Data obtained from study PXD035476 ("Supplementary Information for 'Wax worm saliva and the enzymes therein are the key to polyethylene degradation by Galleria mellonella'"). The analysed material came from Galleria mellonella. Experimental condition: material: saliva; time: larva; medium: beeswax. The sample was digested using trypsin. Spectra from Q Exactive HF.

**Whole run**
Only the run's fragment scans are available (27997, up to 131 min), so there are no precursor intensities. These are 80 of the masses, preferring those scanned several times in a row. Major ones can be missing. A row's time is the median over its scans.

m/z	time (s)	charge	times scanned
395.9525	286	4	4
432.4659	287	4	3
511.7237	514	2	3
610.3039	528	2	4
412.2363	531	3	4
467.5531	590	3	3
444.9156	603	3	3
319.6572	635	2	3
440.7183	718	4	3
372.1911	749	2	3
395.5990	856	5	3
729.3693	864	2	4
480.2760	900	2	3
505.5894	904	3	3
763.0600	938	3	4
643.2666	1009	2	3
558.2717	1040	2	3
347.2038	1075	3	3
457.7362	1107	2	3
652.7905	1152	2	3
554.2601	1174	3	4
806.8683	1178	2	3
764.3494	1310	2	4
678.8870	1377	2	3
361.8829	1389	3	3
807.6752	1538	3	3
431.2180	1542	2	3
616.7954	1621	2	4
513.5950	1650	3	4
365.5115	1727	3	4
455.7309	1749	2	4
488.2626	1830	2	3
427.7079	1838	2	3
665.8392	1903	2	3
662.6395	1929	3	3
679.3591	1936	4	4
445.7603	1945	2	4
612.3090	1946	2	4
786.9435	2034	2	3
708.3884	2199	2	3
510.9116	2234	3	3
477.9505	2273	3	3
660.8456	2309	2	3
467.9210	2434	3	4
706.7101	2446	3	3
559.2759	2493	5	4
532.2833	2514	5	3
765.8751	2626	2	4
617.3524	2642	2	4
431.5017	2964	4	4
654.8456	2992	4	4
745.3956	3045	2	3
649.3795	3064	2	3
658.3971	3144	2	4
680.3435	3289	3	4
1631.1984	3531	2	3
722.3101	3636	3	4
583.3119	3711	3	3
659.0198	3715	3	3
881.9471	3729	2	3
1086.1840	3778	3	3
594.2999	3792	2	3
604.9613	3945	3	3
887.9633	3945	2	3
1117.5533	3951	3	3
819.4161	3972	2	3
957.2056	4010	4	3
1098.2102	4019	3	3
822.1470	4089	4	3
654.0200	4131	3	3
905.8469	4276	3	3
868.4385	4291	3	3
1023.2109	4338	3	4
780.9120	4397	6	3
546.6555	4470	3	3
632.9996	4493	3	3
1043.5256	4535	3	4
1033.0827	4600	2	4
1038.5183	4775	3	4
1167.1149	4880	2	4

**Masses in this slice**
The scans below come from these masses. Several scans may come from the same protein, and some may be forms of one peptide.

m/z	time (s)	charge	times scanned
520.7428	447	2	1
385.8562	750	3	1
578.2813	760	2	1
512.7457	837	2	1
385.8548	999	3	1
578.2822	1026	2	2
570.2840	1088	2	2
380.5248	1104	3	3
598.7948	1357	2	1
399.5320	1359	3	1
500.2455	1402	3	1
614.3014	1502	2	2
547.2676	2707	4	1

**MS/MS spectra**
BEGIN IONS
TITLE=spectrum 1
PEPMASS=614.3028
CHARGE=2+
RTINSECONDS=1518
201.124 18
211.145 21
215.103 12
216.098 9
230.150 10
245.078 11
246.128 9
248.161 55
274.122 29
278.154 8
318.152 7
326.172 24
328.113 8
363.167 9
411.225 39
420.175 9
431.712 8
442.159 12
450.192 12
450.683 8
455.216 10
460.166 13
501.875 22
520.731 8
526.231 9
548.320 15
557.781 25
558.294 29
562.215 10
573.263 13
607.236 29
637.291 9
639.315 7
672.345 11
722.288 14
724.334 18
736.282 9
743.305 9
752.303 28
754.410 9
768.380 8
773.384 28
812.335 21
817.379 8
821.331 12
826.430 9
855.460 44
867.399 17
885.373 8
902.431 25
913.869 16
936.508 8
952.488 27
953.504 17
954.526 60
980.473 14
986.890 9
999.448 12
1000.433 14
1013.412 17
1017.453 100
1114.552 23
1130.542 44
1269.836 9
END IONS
Fragment annotation: 248.161 y2 +TK, 411.225 y3 +Y, 558.294 y4 +F, 672.345 y5 +N, 773.384 y6 +T, 902.431 y7 +E, 1017.453 y8 +D, 1130.542 y9 +I, 211.145 b2 +PI, 326.172 b3 +D, 455.216 b4 +E, 817.379 b7 +TNF, 230.150 y2-H2O, 999.448 y8-H2O, 1000.433 y8-NH3, 363.167 internal TNF, 460.166 internal DETN, 526.231 internal TNFY
Proposed peptides: {"PIDETNFYTK": "99%"}
From: Basic juvenile hormone-suppressible protein 1 (LOC113509921, A0A6J1WF64)

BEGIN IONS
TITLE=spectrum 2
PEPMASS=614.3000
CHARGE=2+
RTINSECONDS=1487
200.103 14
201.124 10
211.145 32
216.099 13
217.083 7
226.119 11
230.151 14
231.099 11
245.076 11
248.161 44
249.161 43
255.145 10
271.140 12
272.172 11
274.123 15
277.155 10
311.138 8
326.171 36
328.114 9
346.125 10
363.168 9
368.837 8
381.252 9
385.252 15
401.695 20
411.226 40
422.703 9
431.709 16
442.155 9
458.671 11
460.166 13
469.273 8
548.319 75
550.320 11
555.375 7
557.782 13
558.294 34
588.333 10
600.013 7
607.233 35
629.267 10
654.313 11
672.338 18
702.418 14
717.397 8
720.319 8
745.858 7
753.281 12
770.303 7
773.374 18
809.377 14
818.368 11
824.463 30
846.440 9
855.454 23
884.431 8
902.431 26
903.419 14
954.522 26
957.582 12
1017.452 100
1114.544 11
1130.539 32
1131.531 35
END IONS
The same precursor as scan 1. Shared peaks include that scan's b3, y2, y3, y4, y5, y7, y8 and y9.
Fragment annotation: 248.161 y2 +TK, 411.226 y3 +Y, 558.294 y4 +F, 672.338 y5 +N, 902.431 y7 +ET, 1017.452 y8 +D, 1130.539 y9 +I, 211.145 b2 +PI, 326.171 b3 +D, 230.151 y2-H2O, 328.114 internal DET-H2O, 346.125 internal DET, 363.168 internal TNF, 460.166 internal DETN
Proposed peptides: {"PIDETNFYTK": "99%"}
From: Basic juvenile hormone-suppressible protein 1 (LOC113509921, A0A6J1WF64)

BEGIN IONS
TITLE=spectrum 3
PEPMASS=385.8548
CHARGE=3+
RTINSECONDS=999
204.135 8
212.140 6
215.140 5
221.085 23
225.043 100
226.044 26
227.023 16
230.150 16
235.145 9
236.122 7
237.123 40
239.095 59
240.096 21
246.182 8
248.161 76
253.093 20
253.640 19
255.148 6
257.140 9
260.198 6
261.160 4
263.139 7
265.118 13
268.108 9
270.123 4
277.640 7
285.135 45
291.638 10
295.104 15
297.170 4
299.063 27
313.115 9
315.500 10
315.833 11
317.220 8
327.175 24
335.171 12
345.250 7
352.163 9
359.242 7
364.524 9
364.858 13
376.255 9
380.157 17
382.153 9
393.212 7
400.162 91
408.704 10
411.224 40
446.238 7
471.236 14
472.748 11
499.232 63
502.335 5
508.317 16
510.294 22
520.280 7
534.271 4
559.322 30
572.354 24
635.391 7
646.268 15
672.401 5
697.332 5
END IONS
Fragment annotation: 248.161 y2 +TK, 411.224 y3 +Y, 510.294 y4 +V, 285.135 b2 +FH, 400.162 b3 +D, 499.232 b4 +V, 646.268 b5 +M[Oxidation], 230.150 y2-H2O, 393.212 y3-H2O, 382.153 b3-H2O, 257.140 a2, 471.236 a4, 364.524 precursor-CH4SO+++, 352.163 internal HDV
Proposed peptides: {"FHDVM[Oxidation]VYTK": "99%"}
From: Basic juvenile hormone-suppressible protein 1 (LOC113509921, A0A6J1WF64)

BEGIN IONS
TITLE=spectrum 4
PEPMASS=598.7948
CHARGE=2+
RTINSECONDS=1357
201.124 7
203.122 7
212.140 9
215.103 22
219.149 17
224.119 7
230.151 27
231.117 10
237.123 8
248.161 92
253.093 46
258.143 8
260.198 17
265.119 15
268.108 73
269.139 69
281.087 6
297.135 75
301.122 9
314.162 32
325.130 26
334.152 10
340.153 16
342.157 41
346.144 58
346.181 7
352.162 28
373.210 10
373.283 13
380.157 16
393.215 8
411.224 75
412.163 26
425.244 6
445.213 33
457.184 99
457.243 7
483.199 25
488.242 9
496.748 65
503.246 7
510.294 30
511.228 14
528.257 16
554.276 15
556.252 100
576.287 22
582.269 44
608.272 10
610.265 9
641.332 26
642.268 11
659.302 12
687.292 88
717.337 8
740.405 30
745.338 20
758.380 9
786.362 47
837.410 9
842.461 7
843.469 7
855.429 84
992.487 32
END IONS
Compared with scan 3, the neutral mass is about 41.03 Da heavier. Recurring here: scan 3's y2, y3 and y4. Shifted by that mass: scan 3's b5 to 687.292.
Fragment annotation: 248.161 y2 +TK, 411.224 y3 +Y, 510.294 y4 +V, 641.332 y5 +M, 740.405 y6 +V, 855.429 y7 +D, 992.487 y8 +H, 496.748 y8++, 342.157 b2 +[Carbamidomethyl]-FH, 457.184 b3 +D, 556.252 b4 +V, 687.292 b5 +M, 786.362 b6 +V, 230.151 y2-H2O, 393.215 y3-H2O, 314.162 a2, 528.257 a4, 659.302 a5, 203.122 internal VM-CO, 215.103 internal DV, 231.117 internal VM, 237.123 internal YT-CO, 253.093 internal HD, 265.119 internal YT, 346.144 internal DVM, 352.162 internal HDV, 445.213 internal DVMV
Proposed peptides: {"[Carbamidomethyl]-FHDVMVYTK": "90%"}
From: Basic juvenile hormone-suppressible protein 1 (LOC113509921, A0A6J1WF64)

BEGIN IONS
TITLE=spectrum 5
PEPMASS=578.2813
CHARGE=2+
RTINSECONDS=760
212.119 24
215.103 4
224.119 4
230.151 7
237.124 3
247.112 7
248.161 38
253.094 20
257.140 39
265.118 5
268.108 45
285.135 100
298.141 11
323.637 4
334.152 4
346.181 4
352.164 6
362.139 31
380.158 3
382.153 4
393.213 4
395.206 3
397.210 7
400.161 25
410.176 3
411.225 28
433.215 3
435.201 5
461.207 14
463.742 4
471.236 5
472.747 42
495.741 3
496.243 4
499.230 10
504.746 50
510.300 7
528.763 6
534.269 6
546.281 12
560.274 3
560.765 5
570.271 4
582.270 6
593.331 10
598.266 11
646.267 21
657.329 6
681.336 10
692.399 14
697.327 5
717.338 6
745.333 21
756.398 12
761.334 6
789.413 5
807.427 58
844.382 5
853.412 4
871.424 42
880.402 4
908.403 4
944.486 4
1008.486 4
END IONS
The same neutral mass as scan 3, at another charge, but 4 min earlier. Shared peaks include that scan's b2, b3, b4, b5, y2 and y3.
Fragment annotation: 248.161 y2 +TK, 411.225 y3 +Y, 657.329 y5 +M[Oxidation]V, 756.398 y6 +V, 871.424 y7 +D, 1008.486 y8 +H, 504.746 y8++, 285.135 b2 +FH, 400.161 b3 +D, 499.230 b4 +V, 646.267 b5 +M[Oxidation], 323.637 b5++, 745.333 b6 +V, 908.403 b7 +Y, 230.151 y2-H2O, 393.213 y3-H2O, 593.331 y5-CH4SO, 692.399 y6-CH4SO, 807.427 y7-CH4SO, 853.412 y7-H2O, 944.486 y8-CH4SO, 472.747 y8-CH4SO++, 495.741 y8-H2O++, 382.153 b3-H2O, 582.270 b5-CH4SO, 681.336 b6-CH4SO, 257.140 a2, 471.236 a4, 717.338 a6, 880.402 a7, 546.281 precursor-CH4SO++, 215.103 internal DV, 237.124 internal YT-CO, 247.112 internal VM[Oxidation], 253.094 internal HD, 265.118 internal YT, 346.181 internal VM[Oxidation]V, 352.164 internal HDV, 362.139 internal DVM[Oxidation], 410.176 internal M[Oxidation]VY, 461.207 internal DVM[Oxidation]V
Proposed peptides: {"FHDVM[Oxidation]VYTK": "99%"}
From: Basic juvenile hormone-suppressible protein 1 (LOC113509921, A0A6J1WF64)

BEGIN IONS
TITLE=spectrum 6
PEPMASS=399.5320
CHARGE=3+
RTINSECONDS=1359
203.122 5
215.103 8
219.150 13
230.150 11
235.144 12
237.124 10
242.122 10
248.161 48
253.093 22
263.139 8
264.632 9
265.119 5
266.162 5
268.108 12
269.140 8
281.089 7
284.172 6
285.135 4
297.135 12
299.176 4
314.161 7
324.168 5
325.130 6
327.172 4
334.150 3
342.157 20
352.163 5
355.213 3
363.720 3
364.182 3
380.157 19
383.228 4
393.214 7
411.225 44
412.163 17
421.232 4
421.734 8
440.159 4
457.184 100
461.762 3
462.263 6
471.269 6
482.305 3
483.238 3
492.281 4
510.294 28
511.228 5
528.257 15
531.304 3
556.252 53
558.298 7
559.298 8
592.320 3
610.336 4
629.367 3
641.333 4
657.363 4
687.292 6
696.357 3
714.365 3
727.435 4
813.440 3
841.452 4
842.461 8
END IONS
Fragment annotation: 248.161 y2 +TK, 411.225 y3 +Y, 510.294 y4 +V, 641.333 y5 +M, 342.157 b2 +[Carbamidomethyl]-FH, 457.184 b3 +D, 556.252 b4 +V, 687.292 b5 +M, 230.150 y2-H2O, 393.214 y3-H2O, 492.281 y4-H2O, 314.161 a2, 528.257 a4, 215.103 internal DV, 235.144 internal VY-CO, 237.124 internal YT-CO, 253.093 internal HD, 263.139 internal VY, 265.119 internal YT, 352.163 internal HDV
Proposed peptides: {"[Carbamidomethyl]-FHDVMVYTK": "40%", "FH[Carbamidomethyl]DVMVYTK": "30%", "something else": "30%"}
The peaks do not settle the modification site.
From: Basic juvenile hormone-suppressible protein 1 (LOC113509921, A0A6J1WF64), if the peptide is right

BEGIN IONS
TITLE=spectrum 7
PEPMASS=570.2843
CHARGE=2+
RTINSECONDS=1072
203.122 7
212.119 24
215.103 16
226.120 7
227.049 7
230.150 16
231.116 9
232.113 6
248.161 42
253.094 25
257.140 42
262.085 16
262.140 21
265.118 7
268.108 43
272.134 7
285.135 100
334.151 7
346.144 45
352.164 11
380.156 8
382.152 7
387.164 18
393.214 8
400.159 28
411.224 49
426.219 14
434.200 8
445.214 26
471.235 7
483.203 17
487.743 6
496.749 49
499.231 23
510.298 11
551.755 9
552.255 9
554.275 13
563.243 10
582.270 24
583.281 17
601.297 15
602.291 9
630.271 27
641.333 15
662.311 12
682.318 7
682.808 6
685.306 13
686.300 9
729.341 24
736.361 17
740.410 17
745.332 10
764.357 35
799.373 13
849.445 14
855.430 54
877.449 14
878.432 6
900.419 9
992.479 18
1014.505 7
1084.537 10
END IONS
Compared with scan 4, the neutral mass is about 57.02 Da lighter. Shared peaks include scan 4's y2, y3, y4, y5, y7 and y8++. Shifted by that mass: that scan's b2 to 285.135, b3 to 400.159, b4 to 499.231, b5 to 630.271, b6 to 729.341.
Fragment annotation: 248.161 y2 +TK, 411.224 y3 +Y, 510.298 y4 +V, 641.333 y5 +M, 855.430 y7 +DV, 496.749 y8++ +H, 285.135 b2 +FH, 400.159 b3 +D, 499.231 b4 +V, 630.271 b5 +M, 729.341 b6 +V, 230.150 y2-H2O, 393.214 y3-H2O, 487.743 y8-H2O++, 382.152 b3-H2O, 257.140 a2, 471.235 a4, 203.122 internal VM-CO, 215.103 internal DV, 231.116 internal VM, 253.094 internal HD, 265.118 internal YT, 346.144 internal DVM, 352.164 internal HDV, 445.214 internal DVMV, 483.203 internal HDVM
Proposed peptides: {"FHDVMVYTK": "99%"}
From: Basic juvenile hormone-suppressible protein 1 (LOC113509921, A0A6J1WF64)
Probably co-isolated: RDDLTYLDK/2 at m/z 569.79, with 262.140 y2, 272.134 b2, 387.164 b3, 601.297 b5, 764.357 b6, 877.449 b7

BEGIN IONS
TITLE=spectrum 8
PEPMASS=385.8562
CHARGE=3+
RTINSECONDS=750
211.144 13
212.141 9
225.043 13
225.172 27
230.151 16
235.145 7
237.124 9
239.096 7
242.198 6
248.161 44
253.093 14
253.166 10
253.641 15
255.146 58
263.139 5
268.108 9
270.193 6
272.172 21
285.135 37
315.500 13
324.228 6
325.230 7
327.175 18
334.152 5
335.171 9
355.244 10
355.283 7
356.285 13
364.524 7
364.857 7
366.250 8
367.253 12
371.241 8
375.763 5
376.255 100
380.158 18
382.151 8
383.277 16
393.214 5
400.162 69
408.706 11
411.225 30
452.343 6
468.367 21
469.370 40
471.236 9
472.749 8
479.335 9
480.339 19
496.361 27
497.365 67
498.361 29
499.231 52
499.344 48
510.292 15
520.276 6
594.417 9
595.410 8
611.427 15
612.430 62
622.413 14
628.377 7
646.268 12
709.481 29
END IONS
Same neutral mass as scan 5, in a different charge state and at about the same time. Recurring here: scan 5's b2, b3, b4, b5, y2 and y3.
Fragment annotation: 248.161 y2 +TK, 411.225 y3 +Y, 510.292 y4 +V, 285.135 b2 +FH, 400.162 b3 +D, 499.231 b4 +V, 646.268 b5 +M[Oxidation], 230.151 y2-H2O, 393.214 y3-H2O, 382.151 b3-H2O, 471.236 a4, 364.524 precursor-CH4SO+++, 364.857 precursor-CH4SO+++ M+1
Proposed peptides: {"FHDVM[Oxidation]VYTK": "99%"}
From: Basic juvenile hormone-suppressible protein 1 (LOC113509921, A0A6J1WF64)

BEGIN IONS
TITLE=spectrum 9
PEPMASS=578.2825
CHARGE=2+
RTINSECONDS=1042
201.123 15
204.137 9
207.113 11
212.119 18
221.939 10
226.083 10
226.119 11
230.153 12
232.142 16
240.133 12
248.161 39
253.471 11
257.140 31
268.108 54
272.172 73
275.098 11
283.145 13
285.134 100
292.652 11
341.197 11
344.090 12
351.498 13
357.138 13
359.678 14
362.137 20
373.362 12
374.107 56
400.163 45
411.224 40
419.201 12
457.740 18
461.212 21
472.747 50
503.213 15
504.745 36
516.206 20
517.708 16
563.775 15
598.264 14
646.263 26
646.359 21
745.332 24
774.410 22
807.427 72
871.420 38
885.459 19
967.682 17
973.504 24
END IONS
The same precursor as scan 5, but 5 min later. Shared peaks include scan 5's b2, b3, b5, b6, y2, y3, y7 and y8++.
Fragment annotation: 248.161 y2 +TK, 411.224 y3 +Y, 871.420 y7, 504.745 y8++ +H, 285.134 b2 +FH, 400.163 b3 +D, 646.263 b5 +VM[Oxidation], 745.332 b6 +V, 230.153 y2-H2O, 807.427 y7-CH4SO, 472.747 y8-CH4SO++, 257.140 a2, 362.137 internal DVM[Oxidation]
Proposed peptides: {"FHDVM[Oxidation]VYTK": "99%"}
From: Basic juvenile hormone-suppressible protein 1 (LOC113509921, A0A6J1WF64)

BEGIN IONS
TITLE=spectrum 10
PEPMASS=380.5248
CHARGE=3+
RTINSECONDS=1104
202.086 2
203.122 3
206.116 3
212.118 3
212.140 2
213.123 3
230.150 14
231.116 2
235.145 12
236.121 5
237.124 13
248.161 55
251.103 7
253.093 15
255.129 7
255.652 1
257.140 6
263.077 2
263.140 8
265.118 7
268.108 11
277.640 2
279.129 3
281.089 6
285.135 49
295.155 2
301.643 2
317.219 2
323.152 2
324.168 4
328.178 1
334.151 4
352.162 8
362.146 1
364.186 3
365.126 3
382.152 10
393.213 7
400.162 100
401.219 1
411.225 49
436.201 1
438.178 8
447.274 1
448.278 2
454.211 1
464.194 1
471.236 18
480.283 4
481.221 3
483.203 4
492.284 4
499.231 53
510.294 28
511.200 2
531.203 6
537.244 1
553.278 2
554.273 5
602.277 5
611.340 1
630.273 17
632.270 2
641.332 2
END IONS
The same neutral mass as scan 7, at another charge. The peaks in common include scan 7's b2, b3, b4, b5, y2, y3, y4 and y5.
Fragment annotation: 248.161 y2 +TK, 411.225 y3 +Y, 206.116 y3++, 510.294 y4 +V, 255.652 y4++, 641.332 y5 +M, 285.135 b2 +FH, 400.162 b3 +D, 499.231 b4 +V, 630.273 b5 +M, 230.150 y2-H2O, 393.213 y3-H2O, 492.284 y4-H2O, 382.152 b3-H2O, 481.221 b4-H2O, 257.140 a2, 471.236 a4, 602.277 a5, 203.122 internal VM-CO, 231.116 internal VM, 235.145 internal VY-CO, 237.124 internal YT-CO, 253.093 internal HD, 263.140 internal VY, 265.118 internal YT, 352.162 internal HDV, 364.186 internal VYT, 483.203 internal HDVM
Proposed peptides: {"FHDVMVYTK": "99%"}
From: Basic juvenile hormone-suppressible protein 1 (LOC113509921, A0A6J1WF64)

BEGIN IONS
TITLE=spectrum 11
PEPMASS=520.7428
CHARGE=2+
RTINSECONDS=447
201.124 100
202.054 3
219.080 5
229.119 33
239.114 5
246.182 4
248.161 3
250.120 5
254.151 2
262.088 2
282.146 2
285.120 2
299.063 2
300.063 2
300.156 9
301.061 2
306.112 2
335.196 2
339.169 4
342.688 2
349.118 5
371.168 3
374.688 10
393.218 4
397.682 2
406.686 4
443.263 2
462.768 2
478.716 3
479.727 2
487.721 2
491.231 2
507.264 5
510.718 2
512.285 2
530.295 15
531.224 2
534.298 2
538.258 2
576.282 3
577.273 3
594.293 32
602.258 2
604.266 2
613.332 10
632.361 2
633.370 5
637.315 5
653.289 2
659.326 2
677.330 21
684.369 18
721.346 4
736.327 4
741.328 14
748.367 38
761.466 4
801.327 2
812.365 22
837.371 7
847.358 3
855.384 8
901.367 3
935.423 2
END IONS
Fragment annotation: 246.182 y2 +VK, 393.218 y3 +M[Oxidation], 507.264 y4 +N, 594.293 y5 +S, 741.328 y6 +M[Oxidation], 371.168 y6++, 812.365 y7 +A, 406.686 y7++, 229.119 b2 +DL, 300.156 b3 +A, 443.263 y4-CH4SO, 530.295 y5-CH4SO, 576.282 y5-H2O, 677.330 y6-CH4SO, 339.169 y6-CH4SO++, 748.367 y7-CH4SO, 374.688 y7-CH4SO++, 397.682 y7-H2O++, 282.146 b3-H2O, 201.124 a2, 219.080 internal AM[Oxidation], 262.088 internal NM[Oxidation], 306.112 internal AM[Oxidation]S, 349.118 internal M[Oxidation]SN
Proposed peptides: {"DLAM[Oxidation]SNM[Oxidation]VK": "99%"}
From: Basic juvenile hormone-suppressible protein 1 (LOC113509921, A0A6J1WF64)

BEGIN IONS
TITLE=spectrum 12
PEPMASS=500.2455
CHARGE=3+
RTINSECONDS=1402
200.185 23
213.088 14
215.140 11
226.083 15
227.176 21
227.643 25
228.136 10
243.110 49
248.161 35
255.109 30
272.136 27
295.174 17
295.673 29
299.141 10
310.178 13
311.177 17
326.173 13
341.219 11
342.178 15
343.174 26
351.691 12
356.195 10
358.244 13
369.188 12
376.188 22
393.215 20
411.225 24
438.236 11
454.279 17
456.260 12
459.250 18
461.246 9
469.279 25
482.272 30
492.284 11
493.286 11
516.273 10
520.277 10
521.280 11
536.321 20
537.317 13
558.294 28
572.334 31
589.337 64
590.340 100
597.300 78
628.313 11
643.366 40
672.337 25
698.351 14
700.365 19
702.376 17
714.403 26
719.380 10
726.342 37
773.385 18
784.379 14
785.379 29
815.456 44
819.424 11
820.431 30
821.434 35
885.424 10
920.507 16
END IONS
Compared with scan 1, this peptide measures about 271.12 Da heavier. The peaks in common include scan 1's y2, y3, y4, y5 and y6. Moved by the same mass: scan 1's b2 to 482.272 (b4 here), b3 to 597.300 (b5 here), b4 to 726.342 (b6 here).
Fragment annotation: 248.161 y2 +TK, 411.225 y3 +Y, 558.294 y4 +F, 672.337 y5 +N, 773.385 y6 +T, 272.136 b2 +DR, 369.188 b3 +P, 482.272 b4 +I, 597.300 b5 +D, 726.342 b6 +E, 393.215 y3-H2O, 255.109 b2-NH3, 454.279 a4, 698.351 a6, 326.173 internal PID
Proposed peptides: {"DRPIDETNFYTK": "99%"}
From: Basic juvenile hormone-suppressible protein 1 (LOC113509921, A0A6J1WF64)

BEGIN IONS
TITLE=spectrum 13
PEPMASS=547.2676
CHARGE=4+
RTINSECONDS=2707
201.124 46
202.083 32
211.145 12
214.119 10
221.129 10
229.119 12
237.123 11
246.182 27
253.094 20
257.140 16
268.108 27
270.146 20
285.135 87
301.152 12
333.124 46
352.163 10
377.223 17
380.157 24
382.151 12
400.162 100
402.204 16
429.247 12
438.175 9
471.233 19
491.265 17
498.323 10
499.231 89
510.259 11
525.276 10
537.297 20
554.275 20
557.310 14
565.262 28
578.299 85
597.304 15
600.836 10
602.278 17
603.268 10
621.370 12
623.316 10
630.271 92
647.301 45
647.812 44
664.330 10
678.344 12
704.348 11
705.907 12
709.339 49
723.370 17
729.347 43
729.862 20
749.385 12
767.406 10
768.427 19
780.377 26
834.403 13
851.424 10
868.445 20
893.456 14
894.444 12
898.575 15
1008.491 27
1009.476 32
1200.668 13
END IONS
Relative to scan 7, the neutral mass is about 1046.49 Da heavier. Recurring here: scan 7's b2, b3, b4, b5 and b6.
Fragment annotation: 246.182 y2 +VK, 377.223 y3 +M, 491.265 y4 +N, 578.299 y5 +S, 709.339 y6 +M, 780.377 y7 +A, 893.456 y8 +L, 1008.491 y9 +D, 597.304 y10++ +K[Carbamidomethyl], 285.135 b2 +FH, 400.162 b3 +D, 499.231 b4 +V, 630.271 b5 +M, 729.347 b6 +V, 647.301 b10++, 382.151 b3-H2O, 257.140 a2, 471.233 a4, 602.278 a5, 201.124 internal DL-CO, 202.083 internal SN, 229.119 internal DL, 253.094 internal HD, 301.152 internal K[Carbamidomethyl]D, 333.124 internal MSN, 352.163 internal HDV, 565.262 internal YTK[Carbamidomethyl]D
Proposed peptides: {"FHDVMVYTK[Carbamidomethyl]DLAMSNMVK": "70%", "something else": "30%"}
From: Basic juvenile hormone-suppressible protein 1 (LOC113509921, A0A6J1WF64), if the peptide is right

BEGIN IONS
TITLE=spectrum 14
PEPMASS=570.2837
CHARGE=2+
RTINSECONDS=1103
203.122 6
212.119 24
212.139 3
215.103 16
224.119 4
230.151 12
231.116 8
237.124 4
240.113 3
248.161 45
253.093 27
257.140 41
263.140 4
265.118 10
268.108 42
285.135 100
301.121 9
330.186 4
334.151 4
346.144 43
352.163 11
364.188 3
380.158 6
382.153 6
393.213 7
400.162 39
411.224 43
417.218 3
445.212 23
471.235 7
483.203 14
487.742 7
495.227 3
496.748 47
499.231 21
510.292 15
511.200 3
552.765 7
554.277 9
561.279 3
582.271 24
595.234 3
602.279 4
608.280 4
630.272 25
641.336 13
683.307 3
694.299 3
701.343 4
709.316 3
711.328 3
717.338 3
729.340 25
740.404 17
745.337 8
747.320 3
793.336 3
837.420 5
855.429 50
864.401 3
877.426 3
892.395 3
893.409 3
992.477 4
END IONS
The same neutral mass as scan 10, in a different charge state and at about the same time. Recurring here: that scan's b2, b3, b4, b5, y2, y3, y4 and y5.
Fragment annotation: 248.161 y2 +TK, 411.224 y3 +Y, 510.292 y4 +V, 641.336 y5 +M, 740.404 y6 +V, 855.429 y7 +D, 496.748 y8++ +H, 285.135 b2 +FH, 400.162 b3 +D, 499.231 b4 +V, 630.272 b5 +M, 729.340 b6 +V, 230.151 y2-H2O, 393.213 y3-H2O, 837.420 y7-H2O, 487.742 y8-H2O++, 382.153 b3-H2O, 711.328 b6-H2O, 257.140 a2, 471.235 a4, 602.279 a5, 701.343 a6, 561.279 precursor-H2O++, 203.122 internal VM-CO, 215.103 internal DV, 231.116 internal VM, 237.124 internal YT-CO, 253.093 internal HD, 263.140 internal VY, 265.118 internal YT, 330.186 internal VMV, 346.144 internal DVM, 352.163 internal HDV, 364.188 internal VYT, 445.212 internal DVMV, 483.203 internal HDVM, 495.227 internal MVYT
Proposed peptides: {"FHDVMVYTK": "99%"}
From: Basic juvenile hormone-suppressible protein 1 (LOC113509921, A0A6J1WF64)

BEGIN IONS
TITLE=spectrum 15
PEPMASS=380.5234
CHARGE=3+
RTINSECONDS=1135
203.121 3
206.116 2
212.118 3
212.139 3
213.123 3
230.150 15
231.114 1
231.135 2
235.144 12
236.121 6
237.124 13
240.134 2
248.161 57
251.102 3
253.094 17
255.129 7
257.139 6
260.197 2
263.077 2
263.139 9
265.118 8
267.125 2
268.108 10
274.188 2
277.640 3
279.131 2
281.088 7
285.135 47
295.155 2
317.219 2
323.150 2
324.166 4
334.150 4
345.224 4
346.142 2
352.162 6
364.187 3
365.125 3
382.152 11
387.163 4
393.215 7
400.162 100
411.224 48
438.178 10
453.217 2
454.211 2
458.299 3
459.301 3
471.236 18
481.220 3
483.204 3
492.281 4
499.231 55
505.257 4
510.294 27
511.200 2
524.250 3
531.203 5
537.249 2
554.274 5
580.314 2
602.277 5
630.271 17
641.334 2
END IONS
Same precursor as scan 10. The peaks in common include that scan's b3, b4, b5, y2, y3, y3++, y4 and y5.
Fragment annotation: 248.161 y2 +TK, 411.224 y3 +Y, 206.116 y3++, 510.294 y4 +V, 641.334 y5 +M, 285.135 b2 +FH, 400.162 b3 +D, 499.231 b4 +V, 630.271 b5 +M, 230.150 y2-H2O, 231.135 y2-NH3, 393.215 y3-H2O, 492.281 y4-H2O, 267.125 b2-H2O, 382.152 b3-H2O, 481.220 b4-H2O, 257.139 a2, 471.236 a4, 602.277 a5, 203.121 internal VM-CO, 231.114 internal VM, 235.144 internal VY-CO, 237.124 internal YT-CO, 253.094 internal HD, 263.139 internal VY, 265.118 internal YT, 346.142 internal DVM, 352.162 internal HDV, 364.187 internal VYT, 483.204 internal HDVM
Proposed peptides: {"FHDVMVYTK": "99%"}
From: Basic juvenile hormone-suppressible protein 1 (LOC113509921, A0A6J1WF64)

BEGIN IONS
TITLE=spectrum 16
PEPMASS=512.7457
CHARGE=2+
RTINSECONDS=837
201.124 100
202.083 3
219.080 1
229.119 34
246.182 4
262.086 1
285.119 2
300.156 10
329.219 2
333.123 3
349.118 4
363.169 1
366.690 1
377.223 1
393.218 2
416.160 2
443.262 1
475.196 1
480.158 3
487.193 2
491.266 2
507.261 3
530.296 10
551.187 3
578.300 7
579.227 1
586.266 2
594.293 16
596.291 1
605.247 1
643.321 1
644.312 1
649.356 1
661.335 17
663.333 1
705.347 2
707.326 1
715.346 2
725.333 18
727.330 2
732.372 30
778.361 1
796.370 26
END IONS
Against scan 11, this peptide measures about 15.99 Da lighter. The peaks in common include scan 11's b2, b3, y2, y3, y4 and y5. Shifted by that mass, divided by the ion's charge: scan 11's y6 to 725.333, y6++ to 363.169, y7 to 796.370.
Fragment annotation: 246.182 y2 +VK, 393.218 y3 +M[Oxidation], 507.261 y4 +N, 594.293 y5 +S, 725.333 y6 +M, 363.169 y6++, 796.370 y7 +A, 229.119 b2 +DL, 300.156 b3 +A, 329.219 y3-CH4SO, 443.262 y4-CH4SO, 530.296 y5-CH4SO, 661.335 y6-CH4SO, 707.326 y6-H2O, 732.372 y7-CH4SO, 778.361 y7-H2O, 201.124 a2, 202.083 internal SN, 219.080 internal MS, 262.086 internal NM[Oxidation], 333.123 internal MSN, 349.118 internal SNM[Oxidation], 480.158 internal MSNM[Oxidation]
Proposed peptides: {"DLAMSNM[Oxidation]VK": "65%", "DLAM[Oxidation]SNMVK": "30%"}
The peaks do not settle the modification site.
From: Basic juvenile hormone-suppressible protein 1 (LOC113509921, A0A6J1WF64)

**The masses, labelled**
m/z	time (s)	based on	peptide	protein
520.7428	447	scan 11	DLAM[Oxidation]SNM[Oxidation]VK	Basic juvenile hormone-suppressible protein 1 (A0A6J1WF64)
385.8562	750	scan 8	FHDVM[Oxidation]VYTK	Basic juvenile hormone-suppressible protein 1 (A0A6J1WF64)
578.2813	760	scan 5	FHDVM[Oxidation]VYTK	Basic juvenile hormone-suppressible protein 1 (A0A6J1WF64)
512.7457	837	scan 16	DLAMSNM[Oxidation]VK (site uncertain)	Basic juvenile hormone-suppressible protein 1 (A0A6J1WF64)
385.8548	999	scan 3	FHDVM[Oxidation]VYTK	Basic juvenile hormone-suppressible protein 1 (A0A6J1WF64)
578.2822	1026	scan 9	FHDVM[Oxidation]VYTK	Basic juvenile hormone-suppressible protein 1 (A0A6J1WF64)
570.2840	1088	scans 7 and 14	FHDVMVYTK	Basic juvenile hormone-suppressible protein 1 (A0A6J1WF64)
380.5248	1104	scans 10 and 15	FHDVMVYTK	Basic juvenile hormone-suppressible protein 1 (A0A6J1WF64)
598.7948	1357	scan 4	[Carbamidomethyl]-FHDVMVYTK	Basic juvenile hormone-suppressible protein 1 (A0A6J1WF64)
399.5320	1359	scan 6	[Carbamidomethyl]-FHDVMVYTK (only a guess)	Basic juvenile hormone-suppressible protein 1 (A0A6J1WF64), if the peptide is right
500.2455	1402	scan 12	DRPIDETNFYTK	Basic juvenile hormone-suppressible protein 1 (A0A6J1WF64)
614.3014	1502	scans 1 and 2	PIDETNFYTK	Basic juvenile hormone-suppressible protein 1 (A0A6J1WF64)
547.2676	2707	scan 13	FHDVMVYTK[Carbamidomethyl]DLAMSNMVK (uncertain)	Basic juvenile hormone-suppressible protein 1 (A0A6J1WF64), if the peptide is right

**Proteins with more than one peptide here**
- Scans 1, 2, 3, 4, 5, 7, 8, 9, 10, 11, 12, 14, 15 and 16: 4 peptides of Basic juvenile hormone-suppressible protein 1 (LOC113509921, A0A6J1WF64). These scans cover residues 679-690 and 694-711 of its 752 residues. Scans 6 and 13 may belong here too.